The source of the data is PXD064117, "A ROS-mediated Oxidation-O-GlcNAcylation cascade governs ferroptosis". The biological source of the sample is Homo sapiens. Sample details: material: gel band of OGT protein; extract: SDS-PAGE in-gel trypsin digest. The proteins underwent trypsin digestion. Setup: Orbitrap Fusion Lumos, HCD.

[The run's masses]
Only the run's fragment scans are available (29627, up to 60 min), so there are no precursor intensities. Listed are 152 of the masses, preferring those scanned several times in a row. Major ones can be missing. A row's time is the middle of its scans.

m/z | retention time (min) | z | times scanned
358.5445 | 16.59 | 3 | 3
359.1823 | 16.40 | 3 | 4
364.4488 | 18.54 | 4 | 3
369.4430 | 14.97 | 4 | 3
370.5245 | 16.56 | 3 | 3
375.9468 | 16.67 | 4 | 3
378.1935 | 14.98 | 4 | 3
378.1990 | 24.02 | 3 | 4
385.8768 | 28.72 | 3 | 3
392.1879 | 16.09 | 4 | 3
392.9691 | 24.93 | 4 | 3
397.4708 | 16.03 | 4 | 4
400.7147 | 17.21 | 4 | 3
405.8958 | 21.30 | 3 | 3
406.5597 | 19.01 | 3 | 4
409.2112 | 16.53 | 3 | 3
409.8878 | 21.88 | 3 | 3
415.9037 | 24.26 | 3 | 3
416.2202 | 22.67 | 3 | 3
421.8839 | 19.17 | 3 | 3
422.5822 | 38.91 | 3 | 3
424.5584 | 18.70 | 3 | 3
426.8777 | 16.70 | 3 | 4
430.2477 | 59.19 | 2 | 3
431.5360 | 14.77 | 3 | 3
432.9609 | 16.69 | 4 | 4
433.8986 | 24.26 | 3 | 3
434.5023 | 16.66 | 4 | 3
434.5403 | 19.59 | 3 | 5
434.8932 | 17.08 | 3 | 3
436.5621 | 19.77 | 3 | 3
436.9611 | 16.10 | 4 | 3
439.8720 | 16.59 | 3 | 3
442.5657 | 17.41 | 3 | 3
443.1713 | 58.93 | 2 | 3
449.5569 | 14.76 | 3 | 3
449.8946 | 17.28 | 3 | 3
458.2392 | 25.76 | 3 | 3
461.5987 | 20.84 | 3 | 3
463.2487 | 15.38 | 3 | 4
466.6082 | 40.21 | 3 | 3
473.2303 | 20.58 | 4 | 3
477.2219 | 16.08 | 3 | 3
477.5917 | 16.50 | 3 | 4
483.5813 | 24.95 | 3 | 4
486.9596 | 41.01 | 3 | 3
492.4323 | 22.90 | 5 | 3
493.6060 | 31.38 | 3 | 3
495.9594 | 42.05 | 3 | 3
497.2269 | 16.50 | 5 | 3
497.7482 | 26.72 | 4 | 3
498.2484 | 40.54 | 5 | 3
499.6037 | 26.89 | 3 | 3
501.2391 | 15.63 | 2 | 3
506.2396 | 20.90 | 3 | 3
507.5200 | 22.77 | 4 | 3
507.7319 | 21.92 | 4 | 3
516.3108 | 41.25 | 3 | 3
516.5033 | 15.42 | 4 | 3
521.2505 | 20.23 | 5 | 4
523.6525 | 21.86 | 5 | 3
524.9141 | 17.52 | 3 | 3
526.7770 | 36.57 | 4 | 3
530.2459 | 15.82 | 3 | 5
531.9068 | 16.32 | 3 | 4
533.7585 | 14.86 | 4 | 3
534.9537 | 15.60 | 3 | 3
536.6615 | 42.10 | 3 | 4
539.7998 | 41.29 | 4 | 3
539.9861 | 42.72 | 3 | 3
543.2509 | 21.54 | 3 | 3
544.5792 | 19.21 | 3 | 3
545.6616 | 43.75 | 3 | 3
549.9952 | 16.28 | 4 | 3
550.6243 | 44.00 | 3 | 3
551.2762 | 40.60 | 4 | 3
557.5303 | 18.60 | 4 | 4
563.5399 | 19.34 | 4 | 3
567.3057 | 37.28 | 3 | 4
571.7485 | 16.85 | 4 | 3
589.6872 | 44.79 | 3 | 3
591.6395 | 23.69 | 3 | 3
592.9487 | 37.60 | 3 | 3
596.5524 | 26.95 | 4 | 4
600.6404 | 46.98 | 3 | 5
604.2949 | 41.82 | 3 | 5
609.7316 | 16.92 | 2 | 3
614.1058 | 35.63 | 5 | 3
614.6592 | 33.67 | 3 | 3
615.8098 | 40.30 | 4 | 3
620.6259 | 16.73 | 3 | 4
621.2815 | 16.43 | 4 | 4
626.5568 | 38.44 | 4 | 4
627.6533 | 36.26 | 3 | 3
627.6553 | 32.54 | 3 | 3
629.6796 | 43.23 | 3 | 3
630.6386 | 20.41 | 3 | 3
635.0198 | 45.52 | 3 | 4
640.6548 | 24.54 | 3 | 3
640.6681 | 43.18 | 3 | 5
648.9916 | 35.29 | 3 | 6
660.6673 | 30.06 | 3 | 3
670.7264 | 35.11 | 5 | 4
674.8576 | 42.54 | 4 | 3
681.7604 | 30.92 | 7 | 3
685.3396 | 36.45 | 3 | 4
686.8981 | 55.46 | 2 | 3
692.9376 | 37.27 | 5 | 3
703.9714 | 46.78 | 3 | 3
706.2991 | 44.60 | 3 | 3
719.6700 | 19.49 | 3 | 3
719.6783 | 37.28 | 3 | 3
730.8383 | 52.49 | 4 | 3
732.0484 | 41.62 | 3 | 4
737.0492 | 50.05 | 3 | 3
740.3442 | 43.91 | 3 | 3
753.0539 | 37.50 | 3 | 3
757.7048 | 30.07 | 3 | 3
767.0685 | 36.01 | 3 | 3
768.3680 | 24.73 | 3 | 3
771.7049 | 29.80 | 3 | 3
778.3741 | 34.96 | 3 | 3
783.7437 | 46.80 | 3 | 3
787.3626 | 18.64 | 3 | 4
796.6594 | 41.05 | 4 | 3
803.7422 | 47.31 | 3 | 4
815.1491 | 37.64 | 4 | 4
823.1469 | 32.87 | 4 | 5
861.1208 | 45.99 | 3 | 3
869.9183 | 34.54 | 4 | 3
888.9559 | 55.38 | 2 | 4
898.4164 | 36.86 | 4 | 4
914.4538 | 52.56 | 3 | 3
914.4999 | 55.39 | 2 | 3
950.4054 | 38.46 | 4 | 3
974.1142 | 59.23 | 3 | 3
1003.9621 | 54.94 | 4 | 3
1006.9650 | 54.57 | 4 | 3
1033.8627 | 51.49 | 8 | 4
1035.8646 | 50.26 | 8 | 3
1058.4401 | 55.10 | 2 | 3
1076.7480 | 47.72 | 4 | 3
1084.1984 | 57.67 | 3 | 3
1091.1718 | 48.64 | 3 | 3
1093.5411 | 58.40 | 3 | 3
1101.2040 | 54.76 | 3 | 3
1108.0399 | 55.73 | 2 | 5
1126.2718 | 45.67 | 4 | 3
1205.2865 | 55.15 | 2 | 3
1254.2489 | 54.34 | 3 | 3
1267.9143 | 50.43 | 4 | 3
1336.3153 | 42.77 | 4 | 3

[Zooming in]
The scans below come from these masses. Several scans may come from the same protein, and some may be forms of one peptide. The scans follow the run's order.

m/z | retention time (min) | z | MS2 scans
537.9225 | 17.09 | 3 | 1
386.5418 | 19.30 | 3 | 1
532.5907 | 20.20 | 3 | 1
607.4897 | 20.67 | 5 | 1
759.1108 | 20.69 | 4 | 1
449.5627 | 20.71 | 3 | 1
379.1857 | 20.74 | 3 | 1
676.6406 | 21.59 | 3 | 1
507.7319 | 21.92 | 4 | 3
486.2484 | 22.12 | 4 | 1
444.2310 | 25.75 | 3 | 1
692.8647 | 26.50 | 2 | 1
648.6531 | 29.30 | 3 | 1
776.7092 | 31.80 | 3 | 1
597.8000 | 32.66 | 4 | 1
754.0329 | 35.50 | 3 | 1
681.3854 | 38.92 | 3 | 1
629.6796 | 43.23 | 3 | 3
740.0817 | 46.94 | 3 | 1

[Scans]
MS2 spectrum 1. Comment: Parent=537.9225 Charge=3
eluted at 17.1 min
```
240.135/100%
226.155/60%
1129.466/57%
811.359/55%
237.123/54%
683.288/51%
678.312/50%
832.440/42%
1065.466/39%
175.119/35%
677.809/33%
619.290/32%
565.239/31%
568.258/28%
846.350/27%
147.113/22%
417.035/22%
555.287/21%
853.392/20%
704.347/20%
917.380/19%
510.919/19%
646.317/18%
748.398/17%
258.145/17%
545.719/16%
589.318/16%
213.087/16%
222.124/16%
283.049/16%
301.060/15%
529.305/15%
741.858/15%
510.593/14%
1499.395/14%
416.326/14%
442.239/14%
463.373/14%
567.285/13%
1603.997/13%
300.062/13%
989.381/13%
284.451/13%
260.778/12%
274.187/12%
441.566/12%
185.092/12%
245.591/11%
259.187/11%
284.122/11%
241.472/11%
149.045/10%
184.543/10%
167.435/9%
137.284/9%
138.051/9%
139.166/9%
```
Ranked matches: {"EKPKPDAYDM(ox)M(ox)VR": 0.99}
Protein: Nucleolar protein 14 (NOP14, P78316)
Peak identities: y1 at 175.119, y2 at 274.187, y4 at 568.258, y5 at 683.288, y6 at 846.350, y7 at 917.380, y9 at 1129.466, y9(2+) at 565.239, y11(2+) at 677.809, y12(2+) at 741.858, b2 at 258.145, y5-CH4SO at 619.290, y7-CH4SO at 853.392, y9-CH4SO at 1065.466, b2-H2O at 240.135, b7-H2O at 748.398, PDA internal at 284.122, y11(2+) iso1 at 678.312

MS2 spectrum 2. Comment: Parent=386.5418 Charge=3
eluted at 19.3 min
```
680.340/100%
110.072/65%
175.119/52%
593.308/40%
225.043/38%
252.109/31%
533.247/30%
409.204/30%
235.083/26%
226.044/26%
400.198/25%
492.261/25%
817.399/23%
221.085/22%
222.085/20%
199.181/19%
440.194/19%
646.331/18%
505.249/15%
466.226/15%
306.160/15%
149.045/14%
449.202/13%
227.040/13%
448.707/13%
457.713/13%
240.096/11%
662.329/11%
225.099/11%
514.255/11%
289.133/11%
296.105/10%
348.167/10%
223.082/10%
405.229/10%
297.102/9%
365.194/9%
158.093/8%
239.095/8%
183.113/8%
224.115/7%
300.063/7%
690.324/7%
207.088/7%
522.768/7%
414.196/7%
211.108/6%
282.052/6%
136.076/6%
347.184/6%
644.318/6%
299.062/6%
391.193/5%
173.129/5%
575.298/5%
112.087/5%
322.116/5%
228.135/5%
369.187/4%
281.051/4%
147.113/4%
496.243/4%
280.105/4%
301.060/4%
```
Ranked matches: {"ILNHSTSVMR": 0.99}
Protein: Leucine-rich repeat and calponin homology domain-containing protein 2 (LRCH2, Q5VUJ6)
Peak identities: y1 at 175.119, y2 at 306.160, y3 at 405.229, y4 at 492.261, y5 at 593.308, y6 at 680.340, y7 at 817.399, y7(2+) at 409.204, y8(2+) at 466.226, y9(2+) at 522.768, y1-NH3 at 158.093, y2-NH3 at 289.133, y5-H2O at 575.298, y6-H2O at 662.329, y7-H2O(2+) at 400.198, y8-NH3(2+) at 457.713, y9-NH3(2+) at 514.255, a2 at 199.181, HS-H2O internal at 207.088, NH-CO internal at 224.115, HS internal at 225.099, LN internal at 228.135, NH internal at 252.109, LNH internal at 365.194, imm H at 110.072, imm R-NH3 at 112.087

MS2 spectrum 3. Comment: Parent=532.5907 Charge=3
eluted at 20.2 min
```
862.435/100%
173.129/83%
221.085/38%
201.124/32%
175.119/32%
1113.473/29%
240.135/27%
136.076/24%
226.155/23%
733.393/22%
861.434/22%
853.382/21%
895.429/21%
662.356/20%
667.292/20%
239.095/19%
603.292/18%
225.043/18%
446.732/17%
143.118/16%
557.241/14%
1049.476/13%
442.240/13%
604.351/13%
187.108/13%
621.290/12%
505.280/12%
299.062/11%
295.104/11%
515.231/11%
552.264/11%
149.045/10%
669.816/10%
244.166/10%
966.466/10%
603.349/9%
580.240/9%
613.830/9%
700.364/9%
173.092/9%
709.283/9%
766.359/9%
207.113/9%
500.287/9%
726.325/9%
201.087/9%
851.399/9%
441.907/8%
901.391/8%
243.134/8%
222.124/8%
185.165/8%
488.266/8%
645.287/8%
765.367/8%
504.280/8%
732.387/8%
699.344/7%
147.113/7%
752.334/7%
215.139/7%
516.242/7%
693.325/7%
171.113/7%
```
Relative to scan 1, the neutral mass is about 16.00 Da lighter. Recurring here: that scan's y1. Moved by the same mass, divided by the ion's charge: scan 1's y4 to 552.264, y5 to 667.292, y7 to 901.391, y9 to 1113.473, y9(2+) to 557.241.
Ranked matches: {"EKPKPDAYDMM(ox)VR": 0.55, "EKPKPDAYDM(ox)MVR": 0.40}
Protein: Nucleolar protein 14 (NOP14, P78316)
Peak identities for the leading candidate: y1 at 175.119, y4 at 552.264, y5 at 667.292, y7 at 901.391, y9 at 1113.473, y9(2+) at 557.241, y10(2+) at 621.290, y11(2+) at 669.816, y4-CH4SO at 488.266, y5-CH4SO at 603.292, y6-CH4SO at 766.359, y9-CH4SO at 1049.476, b2-H2O at 240.135, imm Y at 136.076
Probable second peptide in the scan: TVEEVTVER (2+), giving b2 at 201.124, y4 at 504.280, y5 at 603.349, y6 at 732.387, y7 at 861.434

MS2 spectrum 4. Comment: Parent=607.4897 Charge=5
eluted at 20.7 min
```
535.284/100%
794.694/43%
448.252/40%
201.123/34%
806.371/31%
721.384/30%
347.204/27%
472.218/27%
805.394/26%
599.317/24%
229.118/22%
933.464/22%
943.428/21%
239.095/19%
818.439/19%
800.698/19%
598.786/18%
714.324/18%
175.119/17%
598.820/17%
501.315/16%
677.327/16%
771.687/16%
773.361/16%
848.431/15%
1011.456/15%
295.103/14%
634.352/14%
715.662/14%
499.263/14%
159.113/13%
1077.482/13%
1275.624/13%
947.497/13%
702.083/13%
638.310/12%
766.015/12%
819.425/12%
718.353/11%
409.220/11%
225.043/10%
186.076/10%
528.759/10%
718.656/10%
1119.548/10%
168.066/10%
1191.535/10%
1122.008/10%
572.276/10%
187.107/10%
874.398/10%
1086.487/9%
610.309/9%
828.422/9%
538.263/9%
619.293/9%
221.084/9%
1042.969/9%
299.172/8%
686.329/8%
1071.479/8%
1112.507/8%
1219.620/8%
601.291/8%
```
Ranked matches: {"VETVNREPLTM(ox)HSDREDDTASVSTATR": 0.90}
Protein: Kin of IRRE-like protein 1 (KIRREL1, Q96J84)
Peak identities: y1 at 175.119, y3 at 347.204, y4 at 448.252, y5 at 535.284, y6 at 634.352, y7 at 721.384, y16(2+) at 874.398, b2 at 229.118, b7 at 828.422, b18(3+) at 714.324, b20(3+) at 771.687, b21(3+) at 800.698, b19-H2O(2+) at 1112.507, b21-H2O(2+) at 1191.535, a2 at 201.123, VNRE internal at 499.263

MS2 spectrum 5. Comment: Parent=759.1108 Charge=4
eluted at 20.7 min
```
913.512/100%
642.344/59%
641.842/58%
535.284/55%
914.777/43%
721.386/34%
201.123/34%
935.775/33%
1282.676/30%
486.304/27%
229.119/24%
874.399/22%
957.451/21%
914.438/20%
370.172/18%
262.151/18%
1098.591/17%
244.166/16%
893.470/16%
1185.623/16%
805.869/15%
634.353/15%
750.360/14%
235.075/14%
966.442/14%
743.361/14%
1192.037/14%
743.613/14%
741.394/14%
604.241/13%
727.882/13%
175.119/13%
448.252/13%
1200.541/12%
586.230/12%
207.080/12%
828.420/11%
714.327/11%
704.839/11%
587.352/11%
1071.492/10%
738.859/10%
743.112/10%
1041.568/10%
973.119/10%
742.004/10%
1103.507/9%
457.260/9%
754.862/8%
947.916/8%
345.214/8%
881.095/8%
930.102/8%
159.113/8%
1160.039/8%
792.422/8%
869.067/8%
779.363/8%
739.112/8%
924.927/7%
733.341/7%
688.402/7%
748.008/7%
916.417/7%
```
The same neutral mass as scan 4, in a different charge state and at about the same time. Recurring here: scan 4's b7, b18(3+), y1, y4, y5, y6, y7 and y16(2+).
Ranked matches: {"VETVNREPLTM(ox)HSDREDDTASVSTATR": 0.99}
Protein: Kin of IRRE-like protein 1 (KIRREL1, Q96J84)
Peak identities: y1 at 175.119, y4 at 448.252, y5 at 535.284, y6 at 634.353, y7 at 721.386, y8 at 792.422, y9 at 893.470, y13(2+) at 704.839, y15(2+) at 805.869, y16(2+) at 874.399, y17(2+) at 947.916, y20(2+) at 1103.507, y23(3+) at 869.067, y25(3+) at 935.775, b2 at 229.119, b7 at 828.420, b18(3+) at 714.327, b19(3+) at 748.008, b21(2+) at 1200.541, b21-NH3(2+) at 1192.037, a2 at 201.123, parent-CH4SO(4+) at 743.112, parent-NH3(4+) at 754.862, parent-CH4SO(4+) iso1 at 743.361, parent-CH4SO(4+) iso2 at 743.613

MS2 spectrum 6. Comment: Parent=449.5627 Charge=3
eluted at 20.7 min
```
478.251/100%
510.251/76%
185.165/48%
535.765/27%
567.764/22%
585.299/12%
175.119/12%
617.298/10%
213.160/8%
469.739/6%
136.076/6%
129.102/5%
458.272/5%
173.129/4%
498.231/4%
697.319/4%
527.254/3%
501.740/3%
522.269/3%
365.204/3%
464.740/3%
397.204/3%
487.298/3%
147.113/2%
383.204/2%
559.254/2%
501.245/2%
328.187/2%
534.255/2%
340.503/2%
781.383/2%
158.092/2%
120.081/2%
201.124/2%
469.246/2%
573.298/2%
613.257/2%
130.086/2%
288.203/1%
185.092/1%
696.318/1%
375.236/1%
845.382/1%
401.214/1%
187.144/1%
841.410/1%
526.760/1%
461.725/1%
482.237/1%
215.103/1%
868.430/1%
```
Ranked matches: {"LVDPERDM(ox)SLR": 0.99}
Protein: Caprin-1 (CAPRIN1, Q14444)
Peak identities: y1 at 175.119, y2 at 288.203, y3 at 375.236, y4 at 522.269, y6(2+) at 397.204, y7(2+) at 461.725, y8(2+) at 510.251, y8(3+) at 340.503, y9(2+) at 567.764, y10(2+) at 617.298, b2 at 213.160, b3 at 328.187, y1-NH3 at 158.092, y4-CH4SO at 458.272, y5-CH4SO at 573.298, y6-CH4SO(2+) at 365.204, y8-CH4SO(2+) at 478.251, y8-H2O(2+) at 501.245, y8-NH3(2+) at 501.740, y9-CH4SO(2+) at 535.765, y9-NH3(2+) at 559.254, y10-CH4SO(2+) at 585.299, a2 at 185.165, SL-CO internal at 173.129, SL internal at 201.124, VD internal at 215.103, PER internal at 383.204, DPER internal at 498.231

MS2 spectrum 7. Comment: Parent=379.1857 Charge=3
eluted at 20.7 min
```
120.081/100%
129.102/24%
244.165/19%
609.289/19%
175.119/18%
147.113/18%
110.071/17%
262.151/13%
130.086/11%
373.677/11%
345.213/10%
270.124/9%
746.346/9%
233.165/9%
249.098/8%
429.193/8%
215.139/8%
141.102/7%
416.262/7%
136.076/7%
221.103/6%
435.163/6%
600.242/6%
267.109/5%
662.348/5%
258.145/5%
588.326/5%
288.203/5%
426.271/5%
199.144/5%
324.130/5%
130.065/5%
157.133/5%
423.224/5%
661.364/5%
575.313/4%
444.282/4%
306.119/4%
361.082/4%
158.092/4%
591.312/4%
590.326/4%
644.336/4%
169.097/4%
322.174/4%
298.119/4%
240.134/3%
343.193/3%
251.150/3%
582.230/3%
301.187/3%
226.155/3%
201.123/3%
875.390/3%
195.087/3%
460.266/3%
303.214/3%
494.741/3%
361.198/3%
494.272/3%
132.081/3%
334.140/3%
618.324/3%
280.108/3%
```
Ranked matches: {"FIEHGEFEK": 0.99}
Protein: Protein PALS1 (PALS1, Q8N3R9)
Peak identities: y1 at 147.113, y3 at 423.224, y5 at 609.289, y6 at 746.346, y6(2+) at 373.677, y7 at 875.390, y8(2+) at 494.741, y1-H2O at 129.102, y1-NH3 at 130.086, y2-H2O at 258.145, y7-H2O(2+) at 429.193, a2 at 233.165, HG internal at 195.087, EH-H2O internal at 249.098, EH internal at 267.109, EHG-H2O internal at 306.119, EHG internal at 324.130, GEF internal at 334.140, imm H at 110.071, imm F at 120.081

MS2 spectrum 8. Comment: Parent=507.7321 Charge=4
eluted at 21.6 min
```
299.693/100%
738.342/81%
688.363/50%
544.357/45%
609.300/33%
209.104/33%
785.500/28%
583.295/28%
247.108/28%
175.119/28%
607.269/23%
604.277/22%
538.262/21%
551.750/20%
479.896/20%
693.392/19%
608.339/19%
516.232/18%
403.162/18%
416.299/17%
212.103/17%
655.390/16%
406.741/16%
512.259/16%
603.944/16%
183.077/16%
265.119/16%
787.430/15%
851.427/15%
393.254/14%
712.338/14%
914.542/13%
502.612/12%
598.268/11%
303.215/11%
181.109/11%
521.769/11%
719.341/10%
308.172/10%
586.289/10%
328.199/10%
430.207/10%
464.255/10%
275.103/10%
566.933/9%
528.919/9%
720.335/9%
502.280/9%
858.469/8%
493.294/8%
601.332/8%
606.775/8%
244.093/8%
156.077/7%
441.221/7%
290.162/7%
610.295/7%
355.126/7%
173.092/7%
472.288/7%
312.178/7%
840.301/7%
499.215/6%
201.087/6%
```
Ranked matches: {"EAENFHEEDDVDVRPAR": 0.99}
Protein: Nexilin (NEXN, Q0ZGT2)
Peak identities: y1 at 175.119, y5(2+) at 299.693, y7(2+) at 406.741, y8(2+) at 464.255, y9(2+) at 521.769, y10(2+) at 586.289, y12(2+) at 719.341, y12(3+) at 479.896, y13(3+) at 528.919, y14(3+) at 566.933, b2 at 201.087, b2-H2O at 183.077, a2 at 173.092

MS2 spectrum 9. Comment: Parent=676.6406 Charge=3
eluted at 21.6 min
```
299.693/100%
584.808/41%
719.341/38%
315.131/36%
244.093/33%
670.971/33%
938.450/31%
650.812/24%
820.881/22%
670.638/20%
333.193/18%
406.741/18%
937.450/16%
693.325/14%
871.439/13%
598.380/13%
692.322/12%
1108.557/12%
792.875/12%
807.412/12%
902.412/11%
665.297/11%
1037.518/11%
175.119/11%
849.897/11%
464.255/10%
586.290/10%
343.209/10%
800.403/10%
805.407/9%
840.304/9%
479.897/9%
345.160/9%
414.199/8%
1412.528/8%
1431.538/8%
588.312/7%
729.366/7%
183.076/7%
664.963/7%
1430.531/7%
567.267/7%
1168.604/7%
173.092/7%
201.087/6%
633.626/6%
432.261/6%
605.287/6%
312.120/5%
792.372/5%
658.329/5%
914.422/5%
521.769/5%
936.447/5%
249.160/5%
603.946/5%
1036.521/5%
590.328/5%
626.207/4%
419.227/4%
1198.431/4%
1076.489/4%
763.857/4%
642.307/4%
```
The same neutral mass as scan 8, at another charge and at about the same time. The peaks in common include that scan's b2, y1, y5(2+), y7(2+), y8(2+), y9(2+), y10(2+) and y12(2+).
Ranked matches: {"EAENFHEEDDVDVRPAR": 0.99}
Protein: Nexilin (NEXN, Q0ZGT2)
Peak identities: y1 at 175.119, y3 at 343.209, y5 at 598.380, y5(2+) at 299.693, y7(2+) at 406.741, y8(2+) at 464.255, y9(2+) at 521.769, y10(2+) at 586.290, y11(2+) at 650.812, y12(2+) at 719.341, y13(2+) at 792.875, y14(2+) at 849.897, y15(2+) at 914.422, y16(3+) at 633.626, b2 at 201.087, b12 at 1430.531, b2-H2O at 183.076, b3-H2O at 312.120, b10-H2O at 1198.431, b12-H2O at 1412.528, a2 at 173.092, parent-H2O(3+) at 670.638, parent-NH3(3+) at 670.971, EN internal at 244.093, AEN internal at 315.131, b12 iso1 at 1431.538

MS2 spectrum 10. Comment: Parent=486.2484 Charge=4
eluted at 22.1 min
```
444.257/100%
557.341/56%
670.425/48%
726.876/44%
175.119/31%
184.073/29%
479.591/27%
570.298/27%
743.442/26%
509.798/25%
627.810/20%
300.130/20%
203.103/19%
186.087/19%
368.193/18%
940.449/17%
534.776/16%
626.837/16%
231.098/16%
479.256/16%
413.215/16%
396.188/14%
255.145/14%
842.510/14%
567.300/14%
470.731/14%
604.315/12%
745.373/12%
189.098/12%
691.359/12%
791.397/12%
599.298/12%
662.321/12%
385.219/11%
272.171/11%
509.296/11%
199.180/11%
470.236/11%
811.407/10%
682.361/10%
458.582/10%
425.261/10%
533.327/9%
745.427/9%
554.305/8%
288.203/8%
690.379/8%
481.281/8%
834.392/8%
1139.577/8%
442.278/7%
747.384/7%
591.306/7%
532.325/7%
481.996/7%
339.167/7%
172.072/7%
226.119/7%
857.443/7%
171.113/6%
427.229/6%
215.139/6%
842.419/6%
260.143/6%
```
Ranked matches: {"MKTEAELAKEEQEHLR": 0.99}
Protein: Nucleolar protein 14 (NOP14, P78316)
Peak identities: y1 at 175.119, y2 at 288.203, y3 at 425.261, y4 at 554.305, y5 at 682.361, y6 at 811.407, y7 at 940.449, y7(2+) at 470.731, y8(2+) at 534.776, y9 at 1139.577, y9(2+) at 570.298, y10(2+) at 626.837, y11(2+) at 691.359, y12(2+) at 726.876, y13(2+) at 791.397, y15(3+) at 604.315, b2 at 260.143, parent-NH3(4+) at 481.996

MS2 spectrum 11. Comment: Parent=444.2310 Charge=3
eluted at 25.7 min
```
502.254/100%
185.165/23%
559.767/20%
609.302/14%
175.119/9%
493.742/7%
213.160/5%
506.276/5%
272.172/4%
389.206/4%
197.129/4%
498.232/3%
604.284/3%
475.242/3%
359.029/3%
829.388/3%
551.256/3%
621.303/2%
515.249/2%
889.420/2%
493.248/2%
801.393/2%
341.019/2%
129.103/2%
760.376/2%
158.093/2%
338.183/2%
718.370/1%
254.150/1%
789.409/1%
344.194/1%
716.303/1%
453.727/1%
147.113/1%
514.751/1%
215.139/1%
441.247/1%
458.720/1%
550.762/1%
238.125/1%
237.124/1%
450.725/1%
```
Relative to scan 6, this peptide measures about 16.00 Da lighter. Shared peaks include scan 6's b2 and y1. Moved by the same mass, divided by the ion's charge: that scan's y4 to 506.276, y6(2+) to 389.206, y7(2+) to 453.727, y8(2+) to 502.254, y9(2+) to 559.767.
Ranked matches: {"LVDPERDMSLR": 0.99}
Protein: Caprin-1 (CAPRIN1, Q14444)
Peak identities: y1 at 175.119, y4 at 506.276, y5 at 621.303, y6(2+) at 389.206, y7(2+) at 453.727, y8(2+) at 502.254, y9(2+) at 559.767, y10(2+) at 609.302, b2 at 213.160, y1-NH3 at 158.093, y6-NH3 at 760.376, y7-NH3 at 889.420, y8-H2O(2+) at 493.248, y8-NH3(2+) at 493.742, y9-H2O(2+) at 550.762, y9-NH3(2+) at 551.256, a2 at 185.165, DPER internal at 498.232, PERDMS internal at 716.303

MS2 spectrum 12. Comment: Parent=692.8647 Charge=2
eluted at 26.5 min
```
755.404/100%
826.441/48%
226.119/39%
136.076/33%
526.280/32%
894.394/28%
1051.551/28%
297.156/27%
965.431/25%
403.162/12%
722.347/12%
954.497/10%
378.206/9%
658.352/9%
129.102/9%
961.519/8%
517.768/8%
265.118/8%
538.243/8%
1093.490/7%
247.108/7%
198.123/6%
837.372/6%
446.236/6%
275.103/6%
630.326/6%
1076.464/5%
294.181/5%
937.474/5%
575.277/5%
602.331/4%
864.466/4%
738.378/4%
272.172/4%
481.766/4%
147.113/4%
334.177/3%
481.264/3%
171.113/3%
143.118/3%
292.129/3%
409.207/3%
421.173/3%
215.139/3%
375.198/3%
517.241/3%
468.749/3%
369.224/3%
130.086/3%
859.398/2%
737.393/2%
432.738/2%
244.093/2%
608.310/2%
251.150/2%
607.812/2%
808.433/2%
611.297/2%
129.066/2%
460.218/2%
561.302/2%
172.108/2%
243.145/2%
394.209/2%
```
Ranked matches: {"LGYPQAPPSGLER": 0.99}
Protein: Kin of IRRE-like protein 1 (KIRREL1, Q96J84)
Peak identities: y5 at 561.302, y6 at 658.352, y7 at 755.404, y7(2+) at 378.206, y8 at 826.441, y9 at 954.497, y10 at 1051.551, y10(2+) at 526.280, y11(2+) at 607.812, b2 at 171.113, b3 at 334.177, b6 at 630.326, y7-H2O at 737.393, y7-NH3 at 738.378, y8-H2O at 808.433, y9-NH3 at 937.474, y9-H2O(2+) at 468.749, y10-NH3(2+) at 517.768, a2 at 143.118, a6 at 602.331, PQ-CO internal at 198.123, PQ internal at 226.119, PQA internal at 297.156, PQAP internal at 394.209, YPQA internal at 460.218, imm Y at 136.076, y11(2+) iso1 at 608.310
Probable second peptide in the scan: EYQAGDFEAAER (2+), giving y3 at 375.198, b3 at 421.173, y4 at 446.236, y5 at 575.277, y6 at 722.347, y7 at 837.372, y8 at 894.394, y9 at 965.431, y10 at 1093.490

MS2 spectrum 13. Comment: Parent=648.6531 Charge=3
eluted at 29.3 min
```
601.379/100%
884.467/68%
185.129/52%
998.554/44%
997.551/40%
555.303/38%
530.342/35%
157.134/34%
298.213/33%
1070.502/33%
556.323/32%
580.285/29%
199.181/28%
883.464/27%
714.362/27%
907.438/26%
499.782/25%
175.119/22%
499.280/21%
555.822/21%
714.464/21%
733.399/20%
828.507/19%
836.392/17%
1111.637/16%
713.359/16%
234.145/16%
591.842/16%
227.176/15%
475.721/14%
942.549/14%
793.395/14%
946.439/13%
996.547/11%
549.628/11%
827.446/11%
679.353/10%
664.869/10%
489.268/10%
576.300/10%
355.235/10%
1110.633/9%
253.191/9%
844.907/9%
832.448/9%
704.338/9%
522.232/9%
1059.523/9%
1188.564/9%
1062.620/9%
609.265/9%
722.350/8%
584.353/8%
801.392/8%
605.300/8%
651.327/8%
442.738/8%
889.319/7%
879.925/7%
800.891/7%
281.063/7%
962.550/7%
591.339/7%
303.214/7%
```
Ranked matches: no confident match

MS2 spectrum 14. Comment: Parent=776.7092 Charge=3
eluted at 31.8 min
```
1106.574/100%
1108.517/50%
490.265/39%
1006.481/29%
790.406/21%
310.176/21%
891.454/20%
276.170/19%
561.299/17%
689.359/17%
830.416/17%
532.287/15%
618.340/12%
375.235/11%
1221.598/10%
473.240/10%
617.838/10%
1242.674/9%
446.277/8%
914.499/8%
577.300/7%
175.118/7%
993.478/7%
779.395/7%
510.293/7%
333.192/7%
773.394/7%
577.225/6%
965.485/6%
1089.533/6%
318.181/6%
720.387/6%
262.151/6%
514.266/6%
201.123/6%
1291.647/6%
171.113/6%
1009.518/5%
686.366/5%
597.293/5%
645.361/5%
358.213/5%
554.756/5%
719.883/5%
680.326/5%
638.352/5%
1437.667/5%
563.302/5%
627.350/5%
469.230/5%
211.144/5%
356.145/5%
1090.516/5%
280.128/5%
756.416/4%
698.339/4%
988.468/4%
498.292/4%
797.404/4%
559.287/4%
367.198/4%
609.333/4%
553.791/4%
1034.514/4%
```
Ranked matches: {"LRDFPGSGYDLTDTTQADLSR": 0.99}
Protein: Leucine-rich repeat and calponin homology domain-containing protein 2 (LRCH2, Q5VUJ6)
Peak identities: y1 at 175.118, y2 at 262.151, y3 at 375.235, y4 at 490.265, y5 at 561.299, y6 at 689.359, y7 at 790.406, y8 at 891.454, y9 at 1006.481, b4 at 532.287, b6 at 686.366, b7 at 773.394, b8 at 830.416, b9 at 993.478, b10 at 1108.517, b10(2+) at 554.756, b11 at 1221.598, b13 at 1437.667, y3-NH3 at 358.213, y4-NH3 at 473.240, y9-H2O at 988.468, a9 at 965.485, LS internal at 201.123, PGSGYD internal at 577.225

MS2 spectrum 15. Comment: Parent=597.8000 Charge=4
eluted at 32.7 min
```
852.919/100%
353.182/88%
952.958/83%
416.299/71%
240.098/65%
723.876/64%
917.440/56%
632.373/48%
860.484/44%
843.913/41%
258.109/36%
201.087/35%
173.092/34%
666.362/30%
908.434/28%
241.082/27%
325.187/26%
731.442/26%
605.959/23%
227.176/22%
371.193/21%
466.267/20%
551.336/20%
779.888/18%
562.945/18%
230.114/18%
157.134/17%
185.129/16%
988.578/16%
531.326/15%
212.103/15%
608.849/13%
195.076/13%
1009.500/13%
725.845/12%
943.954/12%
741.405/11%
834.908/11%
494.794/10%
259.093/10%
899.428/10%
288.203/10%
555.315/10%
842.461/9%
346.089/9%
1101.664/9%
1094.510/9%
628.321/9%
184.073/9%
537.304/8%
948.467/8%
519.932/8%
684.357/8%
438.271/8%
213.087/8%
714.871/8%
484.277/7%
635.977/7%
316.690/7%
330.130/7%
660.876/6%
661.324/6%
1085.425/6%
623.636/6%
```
Ranked matches: {"EQLLAEEEDDDLKEVTDLRK": 0.99}
Protein: Leucine-rich repeat and calponin homology domain-containing protein 2 (LRCH2, Q5VUJ6)
Peak identities: y3 at 416.299, y4 at 531.326, y5 at 632.373, y5(2+) at 316.690, y6 at 731.442, y7 at 860.484, y8 at 988.578, y8(2+) at 494.794, y9 at 1101.664, y9(2+) at 551.336, y10(2+) at 608.849, y11(2+) at 666.362, y12(2+) at 723.876, y14(2+) at 852.919, y15(2+) at 917.440, y16(2+) at 952.958, y17(2+) at 1009.500, b2 at 258.109, b3 at 371.193, b4 at 484.277, b5 at 555.315, b6 at 684.357, y12-H2O(2+) at 714.871, y13-NH3(2+) at 779.888, y14-H2O(2+) at 843.913, y15-H2O(2+) at 908.434, y16-H2O(2+) at 943.954, b2-H2O at 240.098, b2-NH3 at 241.082, b3-H2O at 353.182, b4-H2O at 466.267, b5-H2O at 537.304, a2 at 230.114, LA-CO internal at 157.134, AE-CO internal at 173.092, LA internal at 185.129, AE internal at 201.087, LL internal at 227.176, EE internal at 259.093, AEE internal at 330.130, DDD internal at 346.089

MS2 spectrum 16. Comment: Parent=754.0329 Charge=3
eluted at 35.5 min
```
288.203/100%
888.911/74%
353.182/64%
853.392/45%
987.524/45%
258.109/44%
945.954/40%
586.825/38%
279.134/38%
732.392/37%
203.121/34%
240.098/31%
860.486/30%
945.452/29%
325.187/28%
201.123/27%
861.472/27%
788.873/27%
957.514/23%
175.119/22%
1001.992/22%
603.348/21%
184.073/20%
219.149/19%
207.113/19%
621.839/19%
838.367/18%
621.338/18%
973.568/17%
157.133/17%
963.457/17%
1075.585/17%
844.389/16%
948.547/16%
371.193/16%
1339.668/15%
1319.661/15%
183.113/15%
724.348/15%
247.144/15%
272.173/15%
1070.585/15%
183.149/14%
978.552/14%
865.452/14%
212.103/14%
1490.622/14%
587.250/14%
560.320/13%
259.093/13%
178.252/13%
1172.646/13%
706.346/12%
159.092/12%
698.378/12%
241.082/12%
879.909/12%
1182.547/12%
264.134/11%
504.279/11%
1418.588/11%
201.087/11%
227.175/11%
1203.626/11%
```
Relative to scan 15, the neutral mass is about 128.09 Da lighter. Shared peaks include scan 15's b2 and b3. Shifted by that mass: scan 15's y3 to 288.203 (y2 here), y5 to 504.279 (y4 here), y6 to 603.348 (y5 here), y7 to 732.392 (y6 here), y8 to 860.486 (y7 here).
Ranked matches: {"EQLLAEEEDDDLKEVTDLR": 0.99}
Protein: Leucine-rich repeat and calponin homology domain-containing protein 2 (LRCH2, Q5VUJ6)
Peak identities: y1 at 175.119, y2 at 288.203, y4 at 504.279, y5 at 603.348, y6 at 732.392, y7 at 860.486, y8 at 973.568, y10 at 1203.626, y12(2+) at 724.348, y13(2+) at 788.873, y14(2+) at 853.392, y15(2+) at 888.911, y16(2+) at 945.452, y17(2+) at 1001.992, b2 at 258.109, b3 at 371.193, y9-H2O at 1070.585, y14-H2O(2+) at 844.389, y15-H2O(2+) at 879.909, b2-H2O at 240.098, b2-NH3 at 241.082, b3-H2O at 353.182, VT-H2O internal at 183.113, AE internal at 201.087, VT internal at 201.123, LL internal at 227.175, EE internal at 259.093, y16(2+) iso1 at 945.954

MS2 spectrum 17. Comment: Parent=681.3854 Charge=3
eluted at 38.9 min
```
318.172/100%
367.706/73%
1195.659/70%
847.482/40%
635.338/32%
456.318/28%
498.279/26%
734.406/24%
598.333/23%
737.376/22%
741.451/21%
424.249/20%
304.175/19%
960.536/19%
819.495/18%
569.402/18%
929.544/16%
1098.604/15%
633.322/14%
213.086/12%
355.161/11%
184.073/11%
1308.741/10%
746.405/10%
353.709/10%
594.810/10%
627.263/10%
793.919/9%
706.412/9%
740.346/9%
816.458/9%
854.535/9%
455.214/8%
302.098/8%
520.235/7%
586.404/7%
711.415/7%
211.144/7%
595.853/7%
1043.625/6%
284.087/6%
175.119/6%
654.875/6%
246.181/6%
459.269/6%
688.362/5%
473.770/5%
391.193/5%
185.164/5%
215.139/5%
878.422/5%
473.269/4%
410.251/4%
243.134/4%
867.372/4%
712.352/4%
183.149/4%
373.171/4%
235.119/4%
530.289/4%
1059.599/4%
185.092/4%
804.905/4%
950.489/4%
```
Ranked matches: {"RNNLHVLPDELGDLPLVK": 0.99}
Protein: Leucine-rich repeat and calponin homology domain-containing protein 2 (LRCH2, Q5VUJ6)
Peak identities: y2 at 246.181, y4 at 456.318, y5 at 569.402, y7 at 741.451, y8 at 854.535, y10 at 1098.604, y11 at 1195.659, y11(2+) at 598.333, y12 at 1308.741, y12(2+) at 654.875, b4 at 498.279, b5 at 635.338, b5(2+) at 318.172, b6 at 734.406, b6(2+) at 367.706, b7(2+) at 424.249, b9(2+) at 530.289, b10(2+) at 594.810, b13(2+) at 737.376, b14(2+) at 793.919, a6 at 706.412, LP-CO internal at 183.149, PD-CO internal at 185.092, LP internal at 211.144, PD internal at 213.086, EL-CO internal at 215.139, EL internal at 243.134, LPDE internal at 455.214, PDELGD internal at 627.263

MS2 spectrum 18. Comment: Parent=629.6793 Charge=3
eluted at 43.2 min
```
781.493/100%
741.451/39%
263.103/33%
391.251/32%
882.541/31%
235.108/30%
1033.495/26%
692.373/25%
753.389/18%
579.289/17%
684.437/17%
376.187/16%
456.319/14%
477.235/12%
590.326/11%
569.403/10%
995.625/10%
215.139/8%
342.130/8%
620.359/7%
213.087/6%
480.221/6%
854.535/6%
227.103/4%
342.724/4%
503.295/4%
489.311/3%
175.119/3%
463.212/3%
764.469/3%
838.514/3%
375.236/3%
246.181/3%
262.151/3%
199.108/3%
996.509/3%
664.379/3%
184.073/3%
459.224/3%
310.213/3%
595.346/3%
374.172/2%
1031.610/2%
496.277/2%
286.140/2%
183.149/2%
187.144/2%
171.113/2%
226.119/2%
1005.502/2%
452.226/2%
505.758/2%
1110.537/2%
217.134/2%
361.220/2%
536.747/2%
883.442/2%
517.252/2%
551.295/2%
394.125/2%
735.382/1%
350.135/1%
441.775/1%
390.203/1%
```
Against scan 17, the neutral mass is about 155.12 Da lighter. Recurring here: that scan's y2, y4, y5, y7 and y8. Moved by the same mass, divided by the ion's charge: scan 17's b5 to 480.221 (b4 here), b6 to 579.289 (b5 here), b10(2+) to 517.252 (b9(2+) here).
Ranked matches: {"N(deam)NLHVLPDELGDLPLVK": 0.80, "NN(deam)LHVLPDELGDLPLVK": 0.20}
Protein: Leucine-rich repeat and calponin homology domain-containing protein 2 (LRCH2, Q5VUJ6)
Peak identities for the leading candidate: y2 at 246.181, y4 at 456.319, y5 at 569.403, y7 at 741.451, y8 at 854.535, b4 at 480.221, b5 at 579.289, b6 at 692.373, b9 at 1033.495, b9(2+) at 517.252, a4 at 452.226, a5 at 551.295, a6 at 664.379, a9 at 1005.502, LGD internal at 286.140, VLP internal at 310.213, PDE internal at 342.130

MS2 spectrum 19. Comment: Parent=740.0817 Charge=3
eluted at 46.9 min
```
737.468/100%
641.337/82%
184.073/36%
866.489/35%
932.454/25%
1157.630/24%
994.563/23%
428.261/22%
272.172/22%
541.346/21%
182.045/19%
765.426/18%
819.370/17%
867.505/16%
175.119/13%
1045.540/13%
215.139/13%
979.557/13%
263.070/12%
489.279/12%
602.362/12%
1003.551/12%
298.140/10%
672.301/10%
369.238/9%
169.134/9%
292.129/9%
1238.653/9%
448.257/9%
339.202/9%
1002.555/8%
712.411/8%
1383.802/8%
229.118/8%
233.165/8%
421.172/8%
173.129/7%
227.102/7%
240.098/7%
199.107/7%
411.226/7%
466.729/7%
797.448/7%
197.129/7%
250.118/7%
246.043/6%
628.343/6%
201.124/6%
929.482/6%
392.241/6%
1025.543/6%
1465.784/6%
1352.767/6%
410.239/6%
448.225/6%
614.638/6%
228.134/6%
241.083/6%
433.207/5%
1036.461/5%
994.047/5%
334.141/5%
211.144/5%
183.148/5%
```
Ranked matches: {"TIPEAIKNLQMLTYLNISR": 0.99}
Protein: Leucine-rich repeat and calponin homology domain-containing protein 2 (LRCH2, Q5VUJ6)
Peak identities: y1 at 175.119, y4 at 489.279, y5 at 602.362, y6 at 765.426, y8 at 979.557, y10 at 1238.653, y12 at 1465.784, y13(2+) at 797.448, y17(2+) at 1002.555, b2 at 215.139, b8 at 867.505, b12 at 1352.767, y17-NH3(2+) at 994.047, b2-H2O at 197.129, PEA internal at 298.140, IPEA internal at 411.226

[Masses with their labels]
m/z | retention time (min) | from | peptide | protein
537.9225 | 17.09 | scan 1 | EKPKPDAYDM(ox)M(ox)VR | NOP14
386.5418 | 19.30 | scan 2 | ILNHSTSVMR | LRCH2
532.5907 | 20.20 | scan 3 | EKPKPDAYDMM(ox)VR (site uncertain) | NOP14
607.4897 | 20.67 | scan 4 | VETVNREPLTM(ox)HSDREDDTASVSTATR | KIRREL1
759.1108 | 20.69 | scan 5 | VETVNREPLTM(ox)HSDREDDTASVSTATR | KIRREL1
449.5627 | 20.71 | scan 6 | LVDPERDM(ox)SLR | CAPRIN1
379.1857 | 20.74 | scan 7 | FIEHGEFEK | PALS1
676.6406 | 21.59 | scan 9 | EAENFHEEDDVDVRPAR | NEXN
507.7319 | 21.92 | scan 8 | EAENFHEEDDVDVRPAR | NEXN
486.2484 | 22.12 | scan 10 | MKTEAELAKEEQEHLR | NOP14
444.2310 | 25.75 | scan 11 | LVDPERDMSLR | CAPRIN1
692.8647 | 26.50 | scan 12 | LGYPQAPPSGLER | KIRREL1
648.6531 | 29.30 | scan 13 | unknown | -
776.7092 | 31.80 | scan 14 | LRDFPGSGYDLTDTTQADLSR | LRCH2
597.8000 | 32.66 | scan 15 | EQLLAEEEDDDLKEVTDLRK | LRCH2
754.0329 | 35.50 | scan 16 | EQLLAEEEDDDLKEVTDLR | LRCH2
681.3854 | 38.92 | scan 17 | RNNLHVLPDELGDLPLVK | LRCH2
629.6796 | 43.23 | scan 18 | N(deam)NLHVLPDELGDLPLVK (site uncertain) | LRCH2
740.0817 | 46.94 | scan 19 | TIPEAIKNLQMLTYLNISR | LRCH2

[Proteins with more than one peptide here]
- Scans 1, 3 and 10: 2 peptides of Nucleolar protein 14 (NOP14, P78316). These scans cover residues 246-258 and 272-287 of its 857 residues.
- Scans 2, 14, 15, 16, 17, 18 and 19: 7 peptides of Leucine-rich repeat and calponin homology domain-containing protein 2 (LRCH2, Q5VUJ6). These scans cover residues 100-120, 148-166, 234-251, 456-475 and 489-498 of its 765 residues.
- Scans 4, 5 and 12: 2 peptides of Kin of IRRE-like protein 1 (KIRREL1, Q96J84). These scans cover residues 540-566 and 706-718 of its 757 residues.